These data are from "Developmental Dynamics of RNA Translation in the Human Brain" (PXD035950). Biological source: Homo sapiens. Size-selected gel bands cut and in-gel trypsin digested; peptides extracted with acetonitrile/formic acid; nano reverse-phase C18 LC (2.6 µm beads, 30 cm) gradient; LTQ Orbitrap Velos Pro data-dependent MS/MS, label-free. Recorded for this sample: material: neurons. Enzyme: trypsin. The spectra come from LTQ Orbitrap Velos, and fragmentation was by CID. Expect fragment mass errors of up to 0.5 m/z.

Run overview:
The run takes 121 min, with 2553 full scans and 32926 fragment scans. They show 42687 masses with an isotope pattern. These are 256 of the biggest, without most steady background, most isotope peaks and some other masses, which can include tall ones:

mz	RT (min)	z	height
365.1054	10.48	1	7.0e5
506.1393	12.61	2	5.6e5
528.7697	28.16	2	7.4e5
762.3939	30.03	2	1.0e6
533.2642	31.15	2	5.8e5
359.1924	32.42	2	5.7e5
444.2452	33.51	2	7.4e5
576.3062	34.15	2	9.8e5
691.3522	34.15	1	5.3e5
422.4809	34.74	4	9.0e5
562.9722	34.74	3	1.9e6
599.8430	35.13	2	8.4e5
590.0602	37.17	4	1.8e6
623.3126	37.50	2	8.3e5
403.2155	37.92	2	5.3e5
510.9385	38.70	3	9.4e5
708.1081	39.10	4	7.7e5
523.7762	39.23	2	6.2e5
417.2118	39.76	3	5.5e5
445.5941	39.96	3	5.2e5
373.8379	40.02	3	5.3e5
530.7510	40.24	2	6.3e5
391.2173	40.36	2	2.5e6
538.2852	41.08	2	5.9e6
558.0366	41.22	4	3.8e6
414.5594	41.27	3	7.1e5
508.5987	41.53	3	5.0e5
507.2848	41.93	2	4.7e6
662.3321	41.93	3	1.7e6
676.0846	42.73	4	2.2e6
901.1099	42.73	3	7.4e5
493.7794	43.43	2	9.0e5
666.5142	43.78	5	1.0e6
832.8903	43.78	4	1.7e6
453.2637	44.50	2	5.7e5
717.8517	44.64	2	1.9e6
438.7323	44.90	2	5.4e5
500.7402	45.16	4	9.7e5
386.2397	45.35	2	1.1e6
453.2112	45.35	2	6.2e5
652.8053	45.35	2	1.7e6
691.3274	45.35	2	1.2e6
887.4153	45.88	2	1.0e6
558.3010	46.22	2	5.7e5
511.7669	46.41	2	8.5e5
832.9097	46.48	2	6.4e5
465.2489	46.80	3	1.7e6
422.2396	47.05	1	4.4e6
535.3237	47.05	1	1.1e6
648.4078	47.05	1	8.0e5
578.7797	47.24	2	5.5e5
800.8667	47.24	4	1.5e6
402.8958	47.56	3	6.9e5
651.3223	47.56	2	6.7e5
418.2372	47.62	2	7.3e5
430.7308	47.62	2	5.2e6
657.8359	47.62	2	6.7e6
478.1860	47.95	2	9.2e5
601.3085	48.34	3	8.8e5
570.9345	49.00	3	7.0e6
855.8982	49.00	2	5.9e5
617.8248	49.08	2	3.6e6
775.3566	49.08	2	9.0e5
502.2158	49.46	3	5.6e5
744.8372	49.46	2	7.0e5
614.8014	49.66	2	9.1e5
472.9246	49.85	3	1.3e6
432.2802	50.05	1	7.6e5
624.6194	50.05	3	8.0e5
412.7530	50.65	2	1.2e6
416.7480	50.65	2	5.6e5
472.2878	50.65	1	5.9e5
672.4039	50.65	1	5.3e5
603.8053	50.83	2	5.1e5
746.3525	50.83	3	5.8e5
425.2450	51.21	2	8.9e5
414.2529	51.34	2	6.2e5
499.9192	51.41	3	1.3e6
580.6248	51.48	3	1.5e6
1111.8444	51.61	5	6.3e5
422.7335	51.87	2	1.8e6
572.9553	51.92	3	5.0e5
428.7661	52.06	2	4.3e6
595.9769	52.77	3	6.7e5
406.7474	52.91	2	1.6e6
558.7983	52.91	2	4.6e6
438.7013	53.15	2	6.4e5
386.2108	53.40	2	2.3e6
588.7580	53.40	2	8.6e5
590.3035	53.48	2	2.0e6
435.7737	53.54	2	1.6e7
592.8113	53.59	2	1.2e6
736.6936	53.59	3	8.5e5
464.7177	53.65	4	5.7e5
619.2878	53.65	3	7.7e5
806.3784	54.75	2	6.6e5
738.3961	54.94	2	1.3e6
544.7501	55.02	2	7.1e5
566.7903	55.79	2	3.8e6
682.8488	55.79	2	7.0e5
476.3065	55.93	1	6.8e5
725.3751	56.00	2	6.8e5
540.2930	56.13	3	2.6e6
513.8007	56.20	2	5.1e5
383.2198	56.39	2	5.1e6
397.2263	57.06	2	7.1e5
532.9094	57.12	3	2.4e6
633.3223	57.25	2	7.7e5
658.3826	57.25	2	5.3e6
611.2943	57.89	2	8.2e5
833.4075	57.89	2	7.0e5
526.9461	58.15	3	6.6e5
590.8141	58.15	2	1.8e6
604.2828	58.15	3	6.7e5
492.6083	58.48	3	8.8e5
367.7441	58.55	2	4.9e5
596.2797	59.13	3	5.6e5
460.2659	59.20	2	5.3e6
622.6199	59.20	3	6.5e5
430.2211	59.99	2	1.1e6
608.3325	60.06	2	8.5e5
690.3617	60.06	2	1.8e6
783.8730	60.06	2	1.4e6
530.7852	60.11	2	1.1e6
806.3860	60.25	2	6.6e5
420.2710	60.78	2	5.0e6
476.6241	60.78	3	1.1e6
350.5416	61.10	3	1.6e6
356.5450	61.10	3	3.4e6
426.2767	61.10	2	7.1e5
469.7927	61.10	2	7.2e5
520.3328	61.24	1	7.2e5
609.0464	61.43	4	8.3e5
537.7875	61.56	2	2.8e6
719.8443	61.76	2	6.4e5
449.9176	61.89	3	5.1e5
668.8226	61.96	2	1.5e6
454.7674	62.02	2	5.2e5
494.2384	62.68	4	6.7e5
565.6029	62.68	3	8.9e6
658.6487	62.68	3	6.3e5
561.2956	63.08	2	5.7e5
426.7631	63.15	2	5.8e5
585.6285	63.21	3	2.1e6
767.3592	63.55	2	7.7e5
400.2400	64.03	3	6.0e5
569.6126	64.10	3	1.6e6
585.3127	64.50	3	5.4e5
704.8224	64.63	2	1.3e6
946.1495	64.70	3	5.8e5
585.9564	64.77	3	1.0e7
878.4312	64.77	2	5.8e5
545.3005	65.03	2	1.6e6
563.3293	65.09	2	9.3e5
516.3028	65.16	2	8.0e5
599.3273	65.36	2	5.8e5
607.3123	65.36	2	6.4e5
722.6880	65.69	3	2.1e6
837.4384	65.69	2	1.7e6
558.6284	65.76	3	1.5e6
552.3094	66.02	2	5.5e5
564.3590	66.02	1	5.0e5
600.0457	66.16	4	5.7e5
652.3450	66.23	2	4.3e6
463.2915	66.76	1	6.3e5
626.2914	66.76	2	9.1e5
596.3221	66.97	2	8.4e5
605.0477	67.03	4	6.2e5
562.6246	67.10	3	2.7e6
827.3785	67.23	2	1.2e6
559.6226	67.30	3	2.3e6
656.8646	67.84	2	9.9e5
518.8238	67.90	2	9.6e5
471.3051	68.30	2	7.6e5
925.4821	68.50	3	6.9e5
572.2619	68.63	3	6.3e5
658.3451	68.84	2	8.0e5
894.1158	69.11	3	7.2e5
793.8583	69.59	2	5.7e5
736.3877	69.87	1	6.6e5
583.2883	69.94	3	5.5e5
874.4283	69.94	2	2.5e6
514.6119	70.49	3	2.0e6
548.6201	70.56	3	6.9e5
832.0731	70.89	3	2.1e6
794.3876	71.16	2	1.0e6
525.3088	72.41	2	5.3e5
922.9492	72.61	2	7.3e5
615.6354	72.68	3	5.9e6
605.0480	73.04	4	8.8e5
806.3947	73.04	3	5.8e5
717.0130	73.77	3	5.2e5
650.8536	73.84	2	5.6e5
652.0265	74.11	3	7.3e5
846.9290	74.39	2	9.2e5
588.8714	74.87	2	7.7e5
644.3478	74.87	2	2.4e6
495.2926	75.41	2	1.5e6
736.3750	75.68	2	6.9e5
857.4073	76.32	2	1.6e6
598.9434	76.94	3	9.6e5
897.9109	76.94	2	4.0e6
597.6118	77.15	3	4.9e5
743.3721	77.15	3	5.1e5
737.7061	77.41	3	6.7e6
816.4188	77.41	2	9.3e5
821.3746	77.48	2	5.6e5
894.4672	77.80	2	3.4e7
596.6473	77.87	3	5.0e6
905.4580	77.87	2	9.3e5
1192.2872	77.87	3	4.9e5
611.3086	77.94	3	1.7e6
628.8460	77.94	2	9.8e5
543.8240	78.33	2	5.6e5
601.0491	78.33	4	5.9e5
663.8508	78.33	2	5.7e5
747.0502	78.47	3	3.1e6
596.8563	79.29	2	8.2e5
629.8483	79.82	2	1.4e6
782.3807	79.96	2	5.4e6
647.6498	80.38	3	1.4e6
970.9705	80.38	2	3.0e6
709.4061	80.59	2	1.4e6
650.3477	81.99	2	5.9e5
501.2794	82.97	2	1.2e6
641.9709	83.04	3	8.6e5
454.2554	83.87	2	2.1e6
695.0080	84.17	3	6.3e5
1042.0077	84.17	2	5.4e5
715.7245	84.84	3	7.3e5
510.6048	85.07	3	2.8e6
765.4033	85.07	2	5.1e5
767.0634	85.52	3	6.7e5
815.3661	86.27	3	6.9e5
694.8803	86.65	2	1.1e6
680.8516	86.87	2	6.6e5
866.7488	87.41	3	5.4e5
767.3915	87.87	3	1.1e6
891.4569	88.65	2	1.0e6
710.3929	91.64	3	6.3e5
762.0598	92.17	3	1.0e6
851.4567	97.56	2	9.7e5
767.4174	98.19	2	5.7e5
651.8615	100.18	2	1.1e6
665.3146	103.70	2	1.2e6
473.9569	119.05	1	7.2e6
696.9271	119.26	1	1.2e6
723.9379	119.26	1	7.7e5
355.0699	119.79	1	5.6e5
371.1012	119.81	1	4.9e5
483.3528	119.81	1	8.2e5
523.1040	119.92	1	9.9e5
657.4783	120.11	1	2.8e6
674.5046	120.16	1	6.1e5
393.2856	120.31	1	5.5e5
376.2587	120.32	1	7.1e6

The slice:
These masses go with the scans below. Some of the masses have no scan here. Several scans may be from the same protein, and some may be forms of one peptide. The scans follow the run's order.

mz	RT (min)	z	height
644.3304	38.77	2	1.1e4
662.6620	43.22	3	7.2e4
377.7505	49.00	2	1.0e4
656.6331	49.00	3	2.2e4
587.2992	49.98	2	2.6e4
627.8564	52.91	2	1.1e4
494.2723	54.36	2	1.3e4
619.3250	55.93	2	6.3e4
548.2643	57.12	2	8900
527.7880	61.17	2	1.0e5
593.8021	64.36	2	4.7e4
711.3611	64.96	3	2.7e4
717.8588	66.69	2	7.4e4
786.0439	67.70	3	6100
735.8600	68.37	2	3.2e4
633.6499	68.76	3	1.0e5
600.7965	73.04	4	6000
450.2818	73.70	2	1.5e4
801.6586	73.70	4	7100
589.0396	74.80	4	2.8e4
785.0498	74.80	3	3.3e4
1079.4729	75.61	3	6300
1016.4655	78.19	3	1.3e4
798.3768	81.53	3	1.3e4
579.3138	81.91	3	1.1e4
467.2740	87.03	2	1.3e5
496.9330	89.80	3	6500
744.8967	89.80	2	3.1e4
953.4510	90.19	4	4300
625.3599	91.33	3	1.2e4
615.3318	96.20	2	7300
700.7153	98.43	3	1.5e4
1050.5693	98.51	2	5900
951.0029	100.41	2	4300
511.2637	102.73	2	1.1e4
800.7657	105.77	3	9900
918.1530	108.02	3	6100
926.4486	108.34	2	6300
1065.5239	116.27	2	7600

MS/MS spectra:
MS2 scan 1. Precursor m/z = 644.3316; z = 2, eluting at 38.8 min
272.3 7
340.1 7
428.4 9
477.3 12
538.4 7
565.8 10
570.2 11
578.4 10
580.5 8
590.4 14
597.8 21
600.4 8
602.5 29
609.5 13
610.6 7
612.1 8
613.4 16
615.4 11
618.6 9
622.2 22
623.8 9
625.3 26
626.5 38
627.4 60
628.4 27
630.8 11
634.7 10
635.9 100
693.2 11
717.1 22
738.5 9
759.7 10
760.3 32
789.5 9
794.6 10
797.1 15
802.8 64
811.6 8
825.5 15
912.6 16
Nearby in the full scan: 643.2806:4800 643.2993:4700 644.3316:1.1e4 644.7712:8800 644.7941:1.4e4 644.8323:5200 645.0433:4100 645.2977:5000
Identified fragments:
477.3,y4
580.5,y10++
590.4,y5
789.5,y7
794.6,b7-NH3
811.6,b7
912.6,b8
Proposed sequence: QKLEAQLTENN - very strong

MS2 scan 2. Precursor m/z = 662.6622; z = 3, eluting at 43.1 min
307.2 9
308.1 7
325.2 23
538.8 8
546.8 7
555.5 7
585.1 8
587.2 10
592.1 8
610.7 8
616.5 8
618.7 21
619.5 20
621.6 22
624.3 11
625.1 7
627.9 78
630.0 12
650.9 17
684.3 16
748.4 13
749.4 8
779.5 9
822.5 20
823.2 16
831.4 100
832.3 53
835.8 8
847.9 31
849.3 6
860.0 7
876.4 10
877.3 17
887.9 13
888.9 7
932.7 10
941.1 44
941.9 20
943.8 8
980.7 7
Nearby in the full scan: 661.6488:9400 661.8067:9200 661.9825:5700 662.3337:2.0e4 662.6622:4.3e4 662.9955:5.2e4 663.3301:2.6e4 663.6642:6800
Identified fragments:
307.2,b3-H2O
325.2,b3
555.5,b10++
627.9,b17+++
684.3,b12++
822.5,y15-H2O++
831.4,y15++
847.9,b15++
849.3,b8-H2O
876.4,b16++
877.3,y8
887.9,y16++
941.1,b17++
980.7,b9
Proposed sequence: NPLPSKETIEQ(deam)EKQAGES - moderate or NPLPSKETIEQEKQ(deam)AGES - very weak

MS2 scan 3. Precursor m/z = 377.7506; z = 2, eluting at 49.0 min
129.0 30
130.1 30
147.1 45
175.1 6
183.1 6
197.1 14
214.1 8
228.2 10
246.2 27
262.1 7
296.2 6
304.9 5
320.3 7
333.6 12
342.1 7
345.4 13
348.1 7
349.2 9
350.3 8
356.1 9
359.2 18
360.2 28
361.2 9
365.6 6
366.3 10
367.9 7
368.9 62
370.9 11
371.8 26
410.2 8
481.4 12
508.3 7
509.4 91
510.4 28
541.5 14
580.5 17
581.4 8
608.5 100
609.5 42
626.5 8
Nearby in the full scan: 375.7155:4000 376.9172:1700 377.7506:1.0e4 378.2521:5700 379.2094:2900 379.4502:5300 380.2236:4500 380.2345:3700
Identified fragments:
147.1,y1
197.1,b2-NH3
214.1,b2
228.2,y2-H2O
246.2,y2
345.4,y3
368.9,precursor-H2O++
410.2,b4
509.4,b5
510.4,b5 iso1
541.5,y5
608.5,b6
609.5,b6 iso1
Proposed sequence: GRPVVVK - moderate or RGPVVVK - very weak

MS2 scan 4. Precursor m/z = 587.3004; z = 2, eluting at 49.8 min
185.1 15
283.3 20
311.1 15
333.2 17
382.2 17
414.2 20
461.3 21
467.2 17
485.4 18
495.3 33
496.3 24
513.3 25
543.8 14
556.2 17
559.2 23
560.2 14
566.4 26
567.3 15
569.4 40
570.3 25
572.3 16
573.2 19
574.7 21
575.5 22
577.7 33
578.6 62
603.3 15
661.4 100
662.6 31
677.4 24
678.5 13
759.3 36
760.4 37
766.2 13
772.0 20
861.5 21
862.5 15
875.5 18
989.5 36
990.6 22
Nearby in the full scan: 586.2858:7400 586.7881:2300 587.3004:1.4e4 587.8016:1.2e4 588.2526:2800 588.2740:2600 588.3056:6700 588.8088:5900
Identified fragments:
185.1,b2
333.2,y2
414.2,b4
461.3,y3
495.3,y8++ or b5-H2O
513.3,b5
566.4,b6-H2O
572.3,y4-H2O
573.2,y4-NH3
578.6,precursor-H2O++
661.4,y5
662.6,y5 iso1
760.4,y6
875.5,y7
989.5,y8
990.6,y8 iso1
Proposed sequence: LANDVAEQWK - very strong

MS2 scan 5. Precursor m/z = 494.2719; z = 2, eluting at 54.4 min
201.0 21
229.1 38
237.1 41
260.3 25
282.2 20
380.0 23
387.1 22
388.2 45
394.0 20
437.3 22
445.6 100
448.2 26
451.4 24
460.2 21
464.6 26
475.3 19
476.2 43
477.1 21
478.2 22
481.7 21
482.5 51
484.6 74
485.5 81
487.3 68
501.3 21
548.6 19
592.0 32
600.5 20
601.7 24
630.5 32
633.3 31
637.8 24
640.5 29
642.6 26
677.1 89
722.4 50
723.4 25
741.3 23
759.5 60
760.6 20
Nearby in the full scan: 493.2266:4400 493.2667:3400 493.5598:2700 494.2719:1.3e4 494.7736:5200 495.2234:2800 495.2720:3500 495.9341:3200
Identified fragments:
229.1,b2
260.3,y2
388.2,y3
485.5,precursor-H2O++
487.3,b4
501.3,y4
630.5,y5
759.5,y6
760.6,y6 iso1
Proposed sequence: LDEELKIQ - very strong

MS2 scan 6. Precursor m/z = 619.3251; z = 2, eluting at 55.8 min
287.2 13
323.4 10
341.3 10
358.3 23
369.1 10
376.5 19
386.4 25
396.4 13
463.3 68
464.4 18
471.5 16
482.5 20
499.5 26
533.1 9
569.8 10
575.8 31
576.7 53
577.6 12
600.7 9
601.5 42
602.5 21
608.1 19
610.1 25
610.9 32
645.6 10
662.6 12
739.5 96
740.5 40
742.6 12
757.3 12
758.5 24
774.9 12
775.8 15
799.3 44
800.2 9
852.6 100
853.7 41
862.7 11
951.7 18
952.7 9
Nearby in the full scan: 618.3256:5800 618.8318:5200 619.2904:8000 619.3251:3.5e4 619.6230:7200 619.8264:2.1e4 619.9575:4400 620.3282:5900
Identified fragments:
287.2,b3
358.3,a4 or y3-H2O
376.5,y3
386.4,b4
463.3,y4
464.4,y4 iso1
499.5,b5
576.7,y5
577.6,y5 iso1
645.6,b6-NH3
662.6,b6
739.5,y6
740.5,y6 iso1
758.5,b7-NH3
852.6,y7
853.7,y7 iso1
862.7,b8
951.7,y8
952.7,y8 iso1
Proposed sequence: GN(deam)NVLYISTQK - strong or GNN(deam)VLYISTQK - very weak

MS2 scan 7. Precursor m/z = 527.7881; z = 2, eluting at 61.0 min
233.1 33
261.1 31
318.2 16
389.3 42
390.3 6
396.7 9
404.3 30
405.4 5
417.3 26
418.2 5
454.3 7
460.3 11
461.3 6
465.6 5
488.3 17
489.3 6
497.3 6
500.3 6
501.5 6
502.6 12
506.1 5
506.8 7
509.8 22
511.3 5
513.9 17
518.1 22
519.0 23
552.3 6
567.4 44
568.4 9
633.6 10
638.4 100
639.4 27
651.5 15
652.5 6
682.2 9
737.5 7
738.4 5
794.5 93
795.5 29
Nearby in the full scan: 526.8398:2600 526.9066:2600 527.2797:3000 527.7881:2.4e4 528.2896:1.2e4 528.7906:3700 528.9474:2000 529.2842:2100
Identified fragments:
233.1,a2
261.1,b2
318.2,b3
389.3,a4
404.3,y4
405.4,y4 iso1
417.3,b4
418.2,b4 iso1
454.3,y9++
488.3,b5
489.3,b5 iso1
519.0,precursor-H2O++
567.4,y5
568.4,y5 iso1
638.4,y6
639.4,y6 iso1
651.5,b6
652.5,b6 iso1
737.5,y7
794.5,y8
795.5,y8 iso1
Proposed sequence: FLGVAYGATR - very strong

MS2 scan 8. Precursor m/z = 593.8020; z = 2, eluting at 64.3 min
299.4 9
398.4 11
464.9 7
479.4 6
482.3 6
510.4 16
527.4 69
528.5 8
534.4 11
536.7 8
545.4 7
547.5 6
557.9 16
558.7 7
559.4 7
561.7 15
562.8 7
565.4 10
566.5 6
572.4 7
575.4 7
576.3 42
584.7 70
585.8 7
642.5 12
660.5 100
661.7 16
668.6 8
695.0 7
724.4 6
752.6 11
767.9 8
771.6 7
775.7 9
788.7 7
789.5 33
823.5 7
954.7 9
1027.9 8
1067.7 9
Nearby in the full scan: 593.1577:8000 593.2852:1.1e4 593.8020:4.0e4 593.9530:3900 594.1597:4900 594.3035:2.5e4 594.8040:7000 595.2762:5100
Identified fragments:
299.4,b3
398.4,b4
510.4,b5-NH3
527.4,b5
528.5,b5 iso1
545.4,y6-H2O
584.7,precursor-H2O++
642.5,y7-H2O
660.5,y7
771.6,y8-H2O
789.5,y8
954.7,b10
1067.7,b11
Proposed sequence: ALNVEPDGTGLT - very strong

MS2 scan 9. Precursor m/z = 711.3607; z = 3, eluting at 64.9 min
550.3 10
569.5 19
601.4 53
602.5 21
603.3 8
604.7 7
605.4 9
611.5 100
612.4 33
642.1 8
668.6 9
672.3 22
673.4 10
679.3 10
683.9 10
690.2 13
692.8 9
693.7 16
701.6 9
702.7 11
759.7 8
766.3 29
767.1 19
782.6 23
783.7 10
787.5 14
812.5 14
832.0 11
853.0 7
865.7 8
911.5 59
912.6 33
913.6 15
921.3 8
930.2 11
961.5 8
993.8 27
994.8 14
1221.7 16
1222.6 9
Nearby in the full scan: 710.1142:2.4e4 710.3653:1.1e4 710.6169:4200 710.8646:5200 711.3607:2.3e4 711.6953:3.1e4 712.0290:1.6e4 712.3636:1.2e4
Identified fragments:
569.5,b5
601.4,y5
602.5,y5 iso1
611.5,y10++
672.3,y6
766.3,b13++
782.6,y13++
787.5,y7
812.5,b7
832.0,y14++
865.7,b15++
911.5,b8
912.6,b8 iso1
921.3,b16-NH3++
961.5,y8
993.8,b17++ or y17-H2O++
1221.7,y10
1222.6,y10 iso1
Proposed sequence: KDLLVENVPYC(pam)DAPTQKQ - very strong

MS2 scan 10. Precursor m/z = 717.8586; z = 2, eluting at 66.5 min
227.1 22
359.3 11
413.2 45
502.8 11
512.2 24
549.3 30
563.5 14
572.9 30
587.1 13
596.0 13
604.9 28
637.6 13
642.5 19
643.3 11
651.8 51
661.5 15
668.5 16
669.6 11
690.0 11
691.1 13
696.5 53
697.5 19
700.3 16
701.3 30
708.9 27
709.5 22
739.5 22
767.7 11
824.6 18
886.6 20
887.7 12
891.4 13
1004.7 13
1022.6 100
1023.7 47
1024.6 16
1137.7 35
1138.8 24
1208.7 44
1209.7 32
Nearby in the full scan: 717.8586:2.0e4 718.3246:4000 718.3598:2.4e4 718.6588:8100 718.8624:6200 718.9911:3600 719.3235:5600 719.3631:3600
Identified fragments:
227.1,b2
413.2,b4
512.2,y10++
549.3,y5
596.0,y12-H2O++
604.9,y12++
651.8,b13++
661.5,y13++
668.5,b7
696.5,y6
697.5,y6 iso1
708.9,precursor-H2O++
739.5,b8
824.6,y8
886.6,b9
887.7,b9 iso1
1004.7,y10-H2O
1022.6,y10
1023.7,y10 iso1
1137.7,y11
1138.8,y11 iso1
1208.7,y12
1209.7,y12 iso1
Proposed sequence: LLADPTGAFGKETD - very strong

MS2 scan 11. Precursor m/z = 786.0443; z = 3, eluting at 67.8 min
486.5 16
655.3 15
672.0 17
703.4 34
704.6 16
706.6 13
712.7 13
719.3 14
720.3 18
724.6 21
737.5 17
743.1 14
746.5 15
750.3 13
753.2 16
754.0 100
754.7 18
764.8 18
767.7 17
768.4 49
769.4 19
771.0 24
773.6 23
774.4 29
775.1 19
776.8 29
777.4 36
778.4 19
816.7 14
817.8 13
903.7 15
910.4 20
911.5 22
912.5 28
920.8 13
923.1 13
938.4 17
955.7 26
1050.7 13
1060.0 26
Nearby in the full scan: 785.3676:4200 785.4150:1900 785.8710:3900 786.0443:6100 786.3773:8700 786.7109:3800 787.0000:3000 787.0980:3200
Identified fragments:
703.4,y7
704.6,y7 iso1
771.0,b16++
773.6,y17++
910.4,b8
912.5,b19++
Proposed sequence: (pyro)-QKEDVEVVGGSDGEGAIGLSSDPK - strong

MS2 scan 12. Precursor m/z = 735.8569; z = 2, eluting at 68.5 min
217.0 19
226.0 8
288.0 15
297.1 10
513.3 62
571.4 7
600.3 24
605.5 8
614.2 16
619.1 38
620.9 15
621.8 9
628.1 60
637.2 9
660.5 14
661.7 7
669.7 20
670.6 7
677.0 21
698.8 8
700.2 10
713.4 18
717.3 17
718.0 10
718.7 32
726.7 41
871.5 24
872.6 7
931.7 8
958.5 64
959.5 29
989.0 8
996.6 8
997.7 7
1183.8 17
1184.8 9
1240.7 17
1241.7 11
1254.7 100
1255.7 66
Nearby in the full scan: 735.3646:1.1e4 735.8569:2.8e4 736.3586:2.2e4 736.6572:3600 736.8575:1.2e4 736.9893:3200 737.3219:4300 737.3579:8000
Identified fragments:
217.0,y2
288.0,y3 or b2
513.3,y5
600.3,y6
628.1,b11++
713.4,y7
726.7,precursor-H2O++
871.5,b7
872.6,b7 iso1
958.5,b8
959.5,b8 iso1
1183.8,y11 or b10
1254.7,b11
1255.7,b11 iso1
Proposed sequence: C(pam)LAFHDISPQAPT - very strong

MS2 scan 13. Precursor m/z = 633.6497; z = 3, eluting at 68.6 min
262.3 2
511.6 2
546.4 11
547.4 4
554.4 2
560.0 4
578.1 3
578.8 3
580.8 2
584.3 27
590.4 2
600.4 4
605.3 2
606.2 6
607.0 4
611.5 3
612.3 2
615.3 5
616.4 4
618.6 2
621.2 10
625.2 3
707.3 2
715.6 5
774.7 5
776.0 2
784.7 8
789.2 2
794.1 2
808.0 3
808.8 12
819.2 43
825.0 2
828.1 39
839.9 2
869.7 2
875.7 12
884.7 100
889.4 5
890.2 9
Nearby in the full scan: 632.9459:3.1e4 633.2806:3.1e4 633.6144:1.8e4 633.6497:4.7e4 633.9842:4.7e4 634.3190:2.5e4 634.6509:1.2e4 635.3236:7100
Identified fragments:
546.4,b15-H2O+++
584.3,b16-H2O+++ or b16-NH3+++
707.3,b6
819.2,b15-H2O++
828.1,b15++
884.7,b16++
Proposed sequence: KHISQISVAEDDDESLL - moderate

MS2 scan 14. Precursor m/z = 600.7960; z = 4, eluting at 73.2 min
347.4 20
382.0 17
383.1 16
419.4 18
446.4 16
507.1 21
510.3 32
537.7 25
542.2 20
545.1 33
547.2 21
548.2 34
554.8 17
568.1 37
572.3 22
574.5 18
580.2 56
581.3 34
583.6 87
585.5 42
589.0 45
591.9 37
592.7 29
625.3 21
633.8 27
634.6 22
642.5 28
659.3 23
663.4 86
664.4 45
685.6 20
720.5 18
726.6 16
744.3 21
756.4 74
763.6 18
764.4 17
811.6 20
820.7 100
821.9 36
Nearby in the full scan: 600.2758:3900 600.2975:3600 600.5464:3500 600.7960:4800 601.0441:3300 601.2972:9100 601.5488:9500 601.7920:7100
Identified fragments: -
Proposed sequence: none found

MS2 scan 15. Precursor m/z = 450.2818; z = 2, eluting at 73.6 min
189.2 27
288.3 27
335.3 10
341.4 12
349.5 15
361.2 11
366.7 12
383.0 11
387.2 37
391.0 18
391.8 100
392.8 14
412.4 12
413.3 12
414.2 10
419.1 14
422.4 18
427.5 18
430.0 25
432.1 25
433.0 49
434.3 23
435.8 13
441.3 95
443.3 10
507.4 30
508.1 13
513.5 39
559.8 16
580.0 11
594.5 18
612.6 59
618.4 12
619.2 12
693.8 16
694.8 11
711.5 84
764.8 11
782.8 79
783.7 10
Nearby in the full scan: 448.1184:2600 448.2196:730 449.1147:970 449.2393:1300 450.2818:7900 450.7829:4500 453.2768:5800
Identified fragments:
189.2,y2
288.3,y3
341.4,b3
387.2,y4
412.4,b4
441.3,precursor-H2O++
513.5,b5
594.5,b6-H2O
612.6,b6
711.5,b7
764.8,b8-H2O
782.8,b8
783.7,b8 iso1
Proposed sequence: VLQATVVAV - very strong

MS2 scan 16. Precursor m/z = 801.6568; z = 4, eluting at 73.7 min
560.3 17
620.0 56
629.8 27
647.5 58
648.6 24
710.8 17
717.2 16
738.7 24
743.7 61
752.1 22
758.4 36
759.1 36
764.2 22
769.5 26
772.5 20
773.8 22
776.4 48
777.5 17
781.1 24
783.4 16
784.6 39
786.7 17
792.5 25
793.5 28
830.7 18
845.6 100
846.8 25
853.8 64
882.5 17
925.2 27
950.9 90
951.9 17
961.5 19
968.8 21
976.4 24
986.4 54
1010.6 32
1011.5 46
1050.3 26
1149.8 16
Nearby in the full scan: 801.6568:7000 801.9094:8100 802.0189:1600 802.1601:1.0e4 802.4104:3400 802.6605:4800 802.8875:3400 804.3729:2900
Identified fragments:
560.3,y4
629.8,b11++
647.5,y5
648.6,y5 iso1
743.7,b19+++
776.4,y6
777.5,y6 iso1
792.5,a7
845.6,b14++
925.2,b24+++
950.9,b16++
976.4,y8
986.4,b17++
1050.3,b18++
Proposed sequence: RAPLRPEVPEIQEC(pam)PIAQESLESQEQR - very strong

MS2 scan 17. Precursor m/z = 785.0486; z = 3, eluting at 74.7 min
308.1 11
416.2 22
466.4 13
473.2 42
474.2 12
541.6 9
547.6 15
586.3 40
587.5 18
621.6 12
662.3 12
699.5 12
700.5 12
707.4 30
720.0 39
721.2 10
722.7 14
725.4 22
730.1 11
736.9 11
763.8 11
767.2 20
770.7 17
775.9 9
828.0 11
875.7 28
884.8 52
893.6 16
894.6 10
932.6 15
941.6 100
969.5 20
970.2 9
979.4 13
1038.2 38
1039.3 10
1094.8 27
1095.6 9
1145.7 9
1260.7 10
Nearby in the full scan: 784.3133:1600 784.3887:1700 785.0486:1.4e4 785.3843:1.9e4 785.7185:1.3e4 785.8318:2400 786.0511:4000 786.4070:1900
Identified fragments:
416.2,y3
466.4,b4
473.2,y4
474.2,y4 iso1
547.6,b10++
586.3,y5
587.5,y5 iso1
662.3,b12++
699.5,y6
707.4,b6
720.0,b13++
828.0,b15++
884.8,b16++
893.6,b8
894.6,b8 iso1
969.5,b18++
1038.2,b19++
1094.8,b20++
1145.7,y10
Proposed sequence: KHISQISVAEDDDESLLGHLM(ox) - very strong

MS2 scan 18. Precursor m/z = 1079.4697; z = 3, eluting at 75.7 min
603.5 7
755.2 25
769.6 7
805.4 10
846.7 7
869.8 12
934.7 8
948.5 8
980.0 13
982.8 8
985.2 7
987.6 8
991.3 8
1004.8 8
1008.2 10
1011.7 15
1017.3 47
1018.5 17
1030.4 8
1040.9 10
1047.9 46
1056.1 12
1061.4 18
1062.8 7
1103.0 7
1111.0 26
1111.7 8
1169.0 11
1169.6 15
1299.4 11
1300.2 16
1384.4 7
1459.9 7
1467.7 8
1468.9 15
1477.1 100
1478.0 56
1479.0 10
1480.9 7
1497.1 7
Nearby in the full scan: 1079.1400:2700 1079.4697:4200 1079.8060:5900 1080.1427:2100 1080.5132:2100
Identified fragments:
805.4,y13++ or b13-H2O++
869.8,y14++
948.5,y8
985.2,y24+++
991.3,y16++
1017.3,y25+++
1056.1,y17++
1111.0,y18-H2O++
1169.6,y19++
1299.4,y21++
1477.1,y24++
Proposed sequence: WPPEEFLVQEDEQDNC(pam)EETAKEN(deam)KEQ - weak or WPPEEFLVQEDEQDN(deam)C(pam)EETAKENKEQ - very weak or WPPEEFLVQEDEQDNC(pam)EETAKENKEQ(deam) - very weak

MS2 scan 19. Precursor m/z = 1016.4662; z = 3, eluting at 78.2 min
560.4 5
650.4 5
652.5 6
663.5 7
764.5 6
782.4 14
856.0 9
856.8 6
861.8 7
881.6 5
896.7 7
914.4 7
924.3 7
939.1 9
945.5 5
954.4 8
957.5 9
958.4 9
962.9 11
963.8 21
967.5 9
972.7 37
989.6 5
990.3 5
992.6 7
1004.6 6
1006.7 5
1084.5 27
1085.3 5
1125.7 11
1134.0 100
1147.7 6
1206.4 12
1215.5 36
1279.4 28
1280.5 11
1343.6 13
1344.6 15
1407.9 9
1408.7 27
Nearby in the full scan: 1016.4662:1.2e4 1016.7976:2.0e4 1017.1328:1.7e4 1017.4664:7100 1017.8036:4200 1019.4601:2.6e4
Identified fragments:
560.4,b10++
652.5,b6
782.4,y7
856.0,b15++
881.6,y8
939.1,b24+++
962.9,b17++
972.7,b25+++
989.6,b9-NH3
1006.7,b9
1206.4,b21-H2O++ or b21-NH3++
1215.5,b21++
1279.4,b22++
1343.6,b23++
1407.9,b24++
Proposed sequence: IADNHTPKELGM(ox)EEEDVIEVYQEQTGG - strong

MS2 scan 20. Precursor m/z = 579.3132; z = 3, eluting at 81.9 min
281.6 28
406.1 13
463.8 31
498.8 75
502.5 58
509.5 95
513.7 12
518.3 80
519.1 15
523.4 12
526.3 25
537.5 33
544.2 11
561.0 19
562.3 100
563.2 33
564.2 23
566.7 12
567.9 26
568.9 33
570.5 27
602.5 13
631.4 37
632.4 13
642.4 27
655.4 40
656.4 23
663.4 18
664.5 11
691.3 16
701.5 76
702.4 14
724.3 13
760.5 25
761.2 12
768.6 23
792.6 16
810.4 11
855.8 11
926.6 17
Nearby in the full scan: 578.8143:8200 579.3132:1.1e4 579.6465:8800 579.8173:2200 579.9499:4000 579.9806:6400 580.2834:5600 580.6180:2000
Identified fragments:
406.1,y7++
463.8,b10++
518.3,y10++
537.5,b11++
562.3,y5
563.2,y5 iso1
567.9,y11++
602.5,b6
663.4,y6
701.5,b7
702.4,b7 iso1
810.4,y7
855.8,b9
926.6,b10
Proposed sequence: KGVLFGVPGAFTPGC(pam)SK - strong

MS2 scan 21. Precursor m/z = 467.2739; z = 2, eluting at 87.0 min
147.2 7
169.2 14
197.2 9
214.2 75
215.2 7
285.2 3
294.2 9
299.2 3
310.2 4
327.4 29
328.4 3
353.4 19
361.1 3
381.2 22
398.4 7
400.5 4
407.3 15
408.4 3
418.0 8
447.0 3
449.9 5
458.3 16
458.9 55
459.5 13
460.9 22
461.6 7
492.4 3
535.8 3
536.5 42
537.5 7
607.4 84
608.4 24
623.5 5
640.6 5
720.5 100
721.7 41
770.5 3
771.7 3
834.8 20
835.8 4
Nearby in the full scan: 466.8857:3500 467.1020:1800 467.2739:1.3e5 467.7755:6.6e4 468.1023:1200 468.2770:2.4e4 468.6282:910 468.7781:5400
Identified fragments:
147.2,y1
197.2,b2-NH3
214.2,b2
294.2,y2
299.2,a3
310.2,b3-NH3
327.4,b3
361.1,y6++
381.2,b4-NH3
398.4,b4
407.3,y3
408.4,y3 iso1
418.0,y7++
458.3,precursor-H2O++
536.5,y4
537.5,y4 iso1
607.4,y5
608.4,y5 iso1
623.5,b6-NH3
640.6,b6
720.5,y6
721.7,y6 iso1
770.5,b7-NH3
834.8,y7
835.8,y7 iso1
Proposed sequence: VNLAELFK - very strong

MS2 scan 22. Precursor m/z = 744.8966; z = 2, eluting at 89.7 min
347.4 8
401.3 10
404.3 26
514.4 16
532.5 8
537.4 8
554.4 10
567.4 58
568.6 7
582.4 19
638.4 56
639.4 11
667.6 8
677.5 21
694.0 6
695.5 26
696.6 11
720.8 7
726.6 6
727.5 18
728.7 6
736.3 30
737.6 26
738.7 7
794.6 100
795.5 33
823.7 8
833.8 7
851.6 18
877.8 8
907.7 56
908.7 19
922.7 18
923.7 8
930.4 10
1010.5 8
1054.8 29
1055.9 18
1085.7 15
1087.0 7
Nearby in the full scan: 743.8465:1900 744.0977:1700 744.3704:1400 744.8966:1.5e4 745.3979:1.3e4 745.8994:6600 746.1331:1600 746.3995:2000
Relative to scan 7, this peptide measures about 434.22 Da heavier. Shared peaks include scan 7's y4, y5, y6, y7 and y8. Moved by the same mass: that scan's b2 to 695.5 (b6 here), b4 to 851.6 (b8 here), b5 to 922.7 (b9 here), b6 to 1085.7 (b10 here).
Identified fragments:
347.4,y3
404.3,y4
554.4,a5
567.4,y5
568.6,y5 iso1
582.4,b5
638.4,y6
639.4,y6 iso1
667.6,a6
677.5,b6-H2O
695.5,b6
696.6,b6 iso1
736.3,precursor-H2O++
737.6,y7
738.7,y7 iso1
794.6,y8
795.5,y8 iso1
823.7,a8
851.6,b8
907.7,y9
908.7,y9 iso1
922.7,b9
923.7,b9 iso1
1054.8,y10
1055.9,y10 iso1
1085.7,b10
Proposed sequence: YSALFLGVAYGATR - very strong

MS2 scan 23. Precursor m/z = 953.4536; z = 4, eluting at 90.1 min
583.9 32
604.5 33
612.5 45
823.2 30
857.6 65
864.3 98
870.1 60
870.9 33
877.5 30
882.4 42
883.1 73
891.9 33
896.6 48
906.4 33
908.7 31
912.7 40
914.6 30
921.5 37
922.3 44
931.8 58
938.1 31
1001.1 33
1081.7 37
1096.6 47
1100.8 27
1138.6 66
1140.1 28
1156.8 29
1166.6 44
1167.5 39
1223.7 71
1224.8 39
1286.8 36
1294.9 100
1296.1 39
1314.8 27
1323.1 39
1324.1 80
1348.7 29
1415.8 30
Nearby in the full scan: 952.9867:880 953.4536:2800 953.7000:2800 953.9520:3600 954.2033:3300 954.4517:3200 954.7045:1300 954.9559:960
Identified fragments: -
Proposed sequence: unassigned

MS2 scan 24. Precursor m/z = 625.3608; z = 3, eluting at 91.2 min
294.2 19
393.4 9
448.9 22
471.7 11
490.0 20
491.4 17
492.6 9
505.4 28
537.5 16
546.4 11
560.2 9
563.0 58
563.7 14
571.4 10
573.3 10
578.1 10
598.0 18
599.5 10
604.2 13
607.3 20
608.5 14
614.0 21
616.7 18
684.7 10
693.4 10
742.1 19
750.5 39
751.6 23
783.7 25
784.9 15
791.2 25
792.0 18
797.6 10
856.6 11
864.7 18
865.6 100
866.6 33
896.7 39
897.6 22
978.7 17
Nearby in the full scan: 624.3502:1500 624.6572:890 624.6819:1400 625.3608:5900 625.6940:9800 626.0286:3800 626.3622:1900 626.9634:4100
Identified fragments:
294.2,y2
393.4,y3
448.9,b8++
490.0,y9++
505.4,b9++
546.4,y10++
563.0,b10++
599.5,b5
693.4,y6
750.5,y7
751.6,y7 iso1
783.7,b7
784.9,b7 iso1
791.2,b15++
864.7,b16++
865.6,y8
866.6,y8 iso1
896.7,b8
897.6,b8 iso1
978.7,y9
Proposed sequence: IVKEELALLDGSNVVFK - very strong

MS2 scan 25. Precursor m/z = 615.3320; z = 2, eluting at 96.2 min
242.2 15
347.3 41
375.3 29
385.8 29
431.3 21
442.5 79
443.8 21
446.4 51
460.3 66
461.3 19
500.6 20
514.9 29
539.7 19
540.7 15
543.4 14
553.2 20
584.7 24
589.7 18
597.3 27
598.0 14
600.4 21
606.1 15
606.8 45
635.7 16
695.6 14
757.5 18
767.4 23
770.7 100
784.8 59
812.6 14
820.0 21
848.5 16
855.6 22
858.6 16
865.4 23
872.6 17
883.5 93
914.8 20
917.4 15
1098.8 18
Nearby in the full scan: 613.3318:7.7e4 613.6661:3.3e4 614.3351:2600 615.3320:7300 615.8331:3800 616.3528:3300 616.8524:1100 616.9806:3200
Identified fragments:
242.2,y2-H2O
347.3,y3 or a3
375.3,b3
446.4,b4
460.3,y4
461.3,y4 iso1
543.4,b5
606.8,precursor-H2O++
770.7,b7
784.8,y7
855.6,y8
883.5,b8
1098.8,b10
Proposed sequence: C(pam)SLAPNIISQL - very strong

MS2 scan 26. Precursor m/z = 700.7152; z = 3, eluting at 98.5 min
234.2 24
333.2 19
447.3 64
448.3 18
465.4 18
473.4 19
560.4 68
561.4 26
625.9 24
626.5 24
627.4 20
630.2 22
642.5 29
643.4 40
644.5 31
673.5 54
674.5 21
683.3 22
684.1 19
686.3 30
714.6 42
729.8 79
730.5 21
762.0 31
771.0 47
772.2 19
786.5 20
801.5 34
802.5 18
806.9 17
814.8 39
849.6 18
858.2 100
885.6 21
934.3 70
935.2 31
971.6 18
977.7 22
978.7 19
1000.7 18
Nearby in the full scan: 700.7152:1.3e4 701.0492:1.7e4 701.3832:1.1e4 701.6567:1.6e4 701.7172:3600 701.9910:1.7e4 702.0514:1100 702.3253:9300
Identified fragments:
234.2,y2
333.2,y3
447.3,y4
448.3,y4 iso1
465.4,y8++
473.4,b5
560.4,y5
561.4,y5 iso1
643.4,b7
673.5,y6
674.5,y6 iso1
686.3,y12++
714.6,b14++
729.8,y13++
730.5,b8
762.0,b15-H2O++
771.0,b15++
801.5,y7
802.5,y7 iso1
814.8,y15++
858.2,y16++
934.3,b18++
971.6,b10 or y18++
977.7,b19++
1000.7,y9
Proposed sequence: ASNLSGLSLQEAQQILNVSK - very strong

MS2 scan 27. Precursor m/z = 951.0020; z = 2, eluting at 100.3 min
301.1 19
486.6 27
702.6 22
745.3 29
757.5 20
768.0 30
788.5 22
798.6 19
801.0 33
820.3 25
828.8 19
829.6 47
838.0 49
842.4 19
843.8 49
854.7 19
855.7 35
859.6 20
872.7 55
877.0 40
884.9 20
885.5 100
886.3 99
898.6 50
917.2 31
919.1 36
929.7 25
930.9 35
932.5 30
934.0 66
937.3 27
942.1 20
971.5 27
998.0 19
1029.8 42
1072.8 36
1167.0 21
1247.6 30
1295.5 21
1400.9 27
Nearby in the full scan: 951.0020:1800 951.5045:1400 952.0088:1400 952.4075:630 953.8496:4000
Identified fragments:
702.6,b8
829.6,y7
854.7,b10-H2O
872.7,b10
942.1,precursor-H2O++
1029.8,y9
1072.8,b12
1400.9,b15
Proposed sequence: SAAASNLSGLSLQEAQQIL - moderate

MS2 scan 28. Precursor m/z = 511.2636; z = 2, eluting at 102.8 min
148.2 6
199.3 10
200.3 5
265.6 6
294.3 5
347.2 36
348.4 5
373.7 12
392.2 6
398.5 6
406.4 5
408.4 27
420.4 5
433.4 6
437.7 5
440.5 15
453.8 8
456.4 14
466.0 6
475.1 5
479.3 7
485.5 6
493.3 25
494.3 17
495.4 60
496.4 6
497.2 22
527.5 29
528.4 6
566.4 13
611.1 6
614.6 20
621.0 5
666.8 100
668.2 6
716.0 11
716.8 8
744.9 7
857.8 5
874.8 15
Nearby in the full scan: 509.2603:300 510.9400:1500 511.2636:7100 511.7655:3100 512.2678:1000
Identified fragments:
148.2,y1
408.4,y3
456.4,b4
495.4,y4
496.4,y4 iso1
527.5,b5
528.4,b5 iso1
566.4,y5
614.6,b6
874.8,b8
Proposed sequence: DINLASFIE - strong

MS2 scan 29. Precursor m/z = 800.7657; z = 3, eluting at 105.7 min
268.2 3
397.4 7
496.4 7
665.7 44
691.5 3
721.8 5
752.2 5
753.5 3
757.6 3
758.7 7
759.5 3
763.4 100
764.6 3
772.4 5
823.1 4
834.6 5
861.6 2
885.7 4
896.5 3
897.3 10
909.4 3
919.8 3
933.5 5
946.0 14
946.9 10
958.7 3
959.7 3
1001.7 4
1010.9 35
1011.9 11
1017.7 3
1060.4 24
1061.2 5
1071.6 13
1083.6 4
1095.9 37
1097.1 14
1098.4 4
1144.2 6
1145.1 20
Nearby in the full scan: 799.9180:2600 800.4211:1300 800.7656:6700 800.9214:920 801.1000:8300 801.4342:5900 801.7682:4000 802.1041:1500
Identified fragments:
665.7,y12++
758.7,y14++
763.4,y21+++
823.1,y15++
834.6,y7
896.5,y16++
897.3,b17++
933.5,y8
946.0,y17++
1010.9,y18++
1060.4,y19++
1071.6,b10
1095.9,y20++
1144.2,y21++
Proposed sequence: IPAVEVFEGEPGNKVNLAELFK - very strong

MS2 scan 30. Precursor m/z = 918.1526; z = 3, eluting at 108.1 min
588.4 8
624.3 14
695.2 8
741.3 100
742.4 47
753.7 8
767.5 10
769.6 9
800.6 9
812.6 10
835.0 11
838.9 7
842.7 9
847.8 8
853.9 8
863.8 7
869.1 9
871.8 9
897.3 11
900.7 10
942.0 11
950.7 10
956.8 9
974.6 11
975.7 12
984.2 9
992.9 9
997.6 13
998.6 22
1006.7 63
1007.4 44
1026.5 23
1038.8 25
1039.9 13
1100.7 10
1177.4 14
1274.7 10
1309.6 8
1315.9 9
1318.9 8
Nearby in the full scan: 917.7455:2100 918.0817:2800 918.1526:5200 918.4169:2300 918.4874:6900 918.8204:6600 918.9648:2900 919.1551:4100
Identified fragments:
741.3,y8
742.4,y8 iso1
767.5,b14-H2O++
812.6,b7
900.7,b16++
997.6,b18-H2O++
1006.7,b18++
1038.8,b9
1039.9,b9 iso1
1100.7,y11
Proposed sequence: ITKLDQILLN(deam)GNNITM(ox)LVPGGEGPEV - very weak or ITKLDQILLNGNN(deam)ITM(ox)LVPGGEGPEV - very weak or ITKLDQILLNGN(deam)NITM(ox)LVPGGEGPEV - very weak

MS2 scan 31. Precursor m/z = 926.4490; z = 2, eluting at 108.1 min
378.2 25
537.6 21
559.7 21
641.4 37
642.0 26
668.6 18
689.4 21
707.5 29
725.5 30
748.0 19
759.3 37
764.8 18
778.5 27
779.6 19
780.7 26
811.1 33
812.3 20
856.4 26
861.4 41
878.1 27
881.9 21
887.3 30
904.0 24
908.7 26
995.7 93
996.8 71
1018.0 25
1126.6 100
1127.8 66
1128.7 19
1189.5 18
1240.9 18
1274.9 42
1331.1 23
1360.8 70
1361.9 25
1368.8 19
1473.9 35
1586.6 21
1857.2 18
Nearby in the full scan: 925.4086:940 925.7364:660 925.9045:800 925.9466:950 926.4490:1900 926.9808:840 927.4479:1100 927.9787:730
Identified fragments:
668.6,y5
707.5,y6-H2O
725.5,y6
759.3,y13-H2O++
778.5,b7
856.4,y7
1274.9,y11
Proposed sequence: YGPIFTVFAMGNRMTF - very weak or TYLAEM(ox)SQGSGLHQVSK - very weak

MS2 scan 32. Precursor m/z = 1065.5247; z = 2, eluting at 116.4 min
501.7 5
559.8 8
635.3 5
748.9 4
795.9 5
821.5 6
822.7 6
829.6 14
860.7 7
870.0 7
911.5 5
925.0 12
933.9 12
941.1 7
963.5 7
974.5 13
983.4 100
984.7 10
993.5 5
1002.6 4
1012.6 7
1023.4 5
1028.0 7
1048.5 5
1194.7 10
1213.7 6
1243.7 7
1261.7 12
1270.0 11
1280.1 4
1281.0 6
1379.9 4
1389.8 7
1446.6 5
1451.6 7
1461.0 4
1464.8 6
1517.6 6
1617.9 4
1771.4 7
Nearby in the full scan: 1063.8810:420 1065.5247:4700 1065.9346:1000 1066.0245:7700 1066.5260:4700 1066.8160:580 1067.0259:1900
Identified fragments:
635.3,y5
821.5,b8
1194.7,y10
Proposed sequence: LFVGGLSFDTNEQSLEQVF - weak

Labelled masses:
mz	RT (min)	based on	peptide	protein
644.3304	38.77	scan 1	QKLEAQLTENN	PFDN6
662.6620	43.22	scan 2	NPLPSKETIEQ(deam)EKQAGES (site uncertain)	TMSB4X
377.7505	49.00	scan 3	GRPVVVK (uncertain)	LSM6, if the peptide is right
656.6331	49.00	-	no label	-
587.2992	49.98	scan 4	LANDVAEQWK	UBE2N
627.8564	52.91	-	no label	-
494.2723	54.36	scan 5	LDEELKIQ	PAM16 (or a close relative)
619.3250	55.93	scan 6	GN(deam)NVLYISTQK (site uncertain)	LSM6
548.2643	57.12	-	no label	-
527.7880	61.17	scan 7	FLGVAYGATR	ATP5ME
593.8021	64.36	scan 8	ALNVEPDGTGLT	PRDX5
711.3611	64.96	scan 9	KDLLVENVPYC(pam)DAPTQKQ	LYRM7
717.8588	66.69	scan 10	LLADPTGAFGKETD	PRDX5
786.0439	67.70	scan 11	(pyro)-QKEDVEVVGGSDGEGAIGLSSDPK	CDC26
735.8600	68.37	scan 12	C(pam)LAFHDISPQAPT	HINT1
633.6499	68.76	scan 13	KHISQISVAEDDDESLL (uncertain)	HINT1, if the peptide is right
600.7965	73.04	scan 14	no label	-
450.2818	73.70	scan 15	VLQATVVAV	HSPE1
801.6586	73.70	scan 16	RAPLRPEVPEIQEC(pam)PIAQESLESQEQR	GEMIN7
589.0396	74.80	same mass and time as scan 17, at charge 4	KHISQISVAEDDDESLLGHLM(ox)	HINT1
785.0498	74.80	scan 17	KHISQISVAEDDDESLLGHLM(ox)	HINT1
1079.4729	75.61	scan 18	WPPEEFLVQEDEQDNC(pam)EETAKEN(deam)KEQ (only a guess)	LBH, if the peptide is right
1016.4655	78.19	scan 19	IADNHTPKELGM(ox)EEEDVIEVYQEQTGG	SUMO1
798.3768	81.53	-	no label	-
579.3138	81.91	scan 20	KGVLFGVPGAFTPGC(pam)SK	PRDX5
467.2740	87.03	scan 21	VNLAELFK	PRDX5
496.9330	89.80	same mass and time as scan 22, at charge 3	YSALFLGVAYGATR	ATP5ME
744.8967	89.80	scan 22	YSALFLGVAYGATR	ATP5ME
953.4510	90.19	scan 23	no label	-
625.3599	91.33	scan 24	IVKEELALLDGSNVVFK	PFDN6
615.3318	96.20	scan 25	C(pam)SLAPNIISQL	PRDX5
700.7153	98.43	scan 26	ASNLSGLSLQEAQQILNVSK	PAM16 (or a close relative)
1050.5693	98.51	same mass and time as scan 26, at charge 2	ASNLSGLSLQEAQQILNVSK	PAM16 (or a close relative)
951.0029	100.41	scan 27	SAAASNLSGLSLQEAQQIL (uncertain)	PAM16 (or a close relative), if the peptide is right
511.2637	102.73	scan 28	DINLASFIE	PCBD1
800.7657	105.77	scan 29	IPAVEVFEGEPGNKVNLAELFK	PRDX5
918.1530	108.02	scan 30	ITKLDQILLN(deam)GNNITM(ox)LVPGGEGPEV (only a guess)	LSM5, if the peptide is right
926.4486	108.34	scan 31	YGPIFTVFAMGNRMTF (only a guess)	CYP39A1, if the peptide is right
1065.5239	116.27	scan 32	LFVGGLSFDTNEQSLEQVF (uncertain)	CIRBP, if the peptide is right

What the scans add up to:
- Scans 1 and 24: 2 peptides of Prefoldin subunit 6 (PFDN6, O15212). These scans cover residues 31-58 of its 129 residues.
- Scans 5 and 26: 2 peptides of Mitochondrial import inner membrane translocase subunit TIM16 (PAM16, Q9Y3D7). These scans cover residues 48-67 and 105-112 of its 125 residues. Each could also come from a close relative. Scan 27 may belong here too.
- Scans 7 and 22: 2 peptides of ATP synthase F(0) complex subunit e, mitochondrial (ATP5ME, P56385). These scans cover residues 16-29 of its 69 residues.
- Scans 8, 10, 20, 21, 25 and 29: 6 peptides of Peroxiredoxin-5, mitochondrial (PRDX5, P30044). These scans cover residues 62-83, 86-102, 149-162 and 192-214 of its 214 residues.
- Scans 12 and 17: 2 peptides of Adenosine 5'-monophosphoramidase HINT1 (HINT1, P49773). These scans cover residues 38-50 and 58-78 of its 126 residues. Scan 13 may belong here too.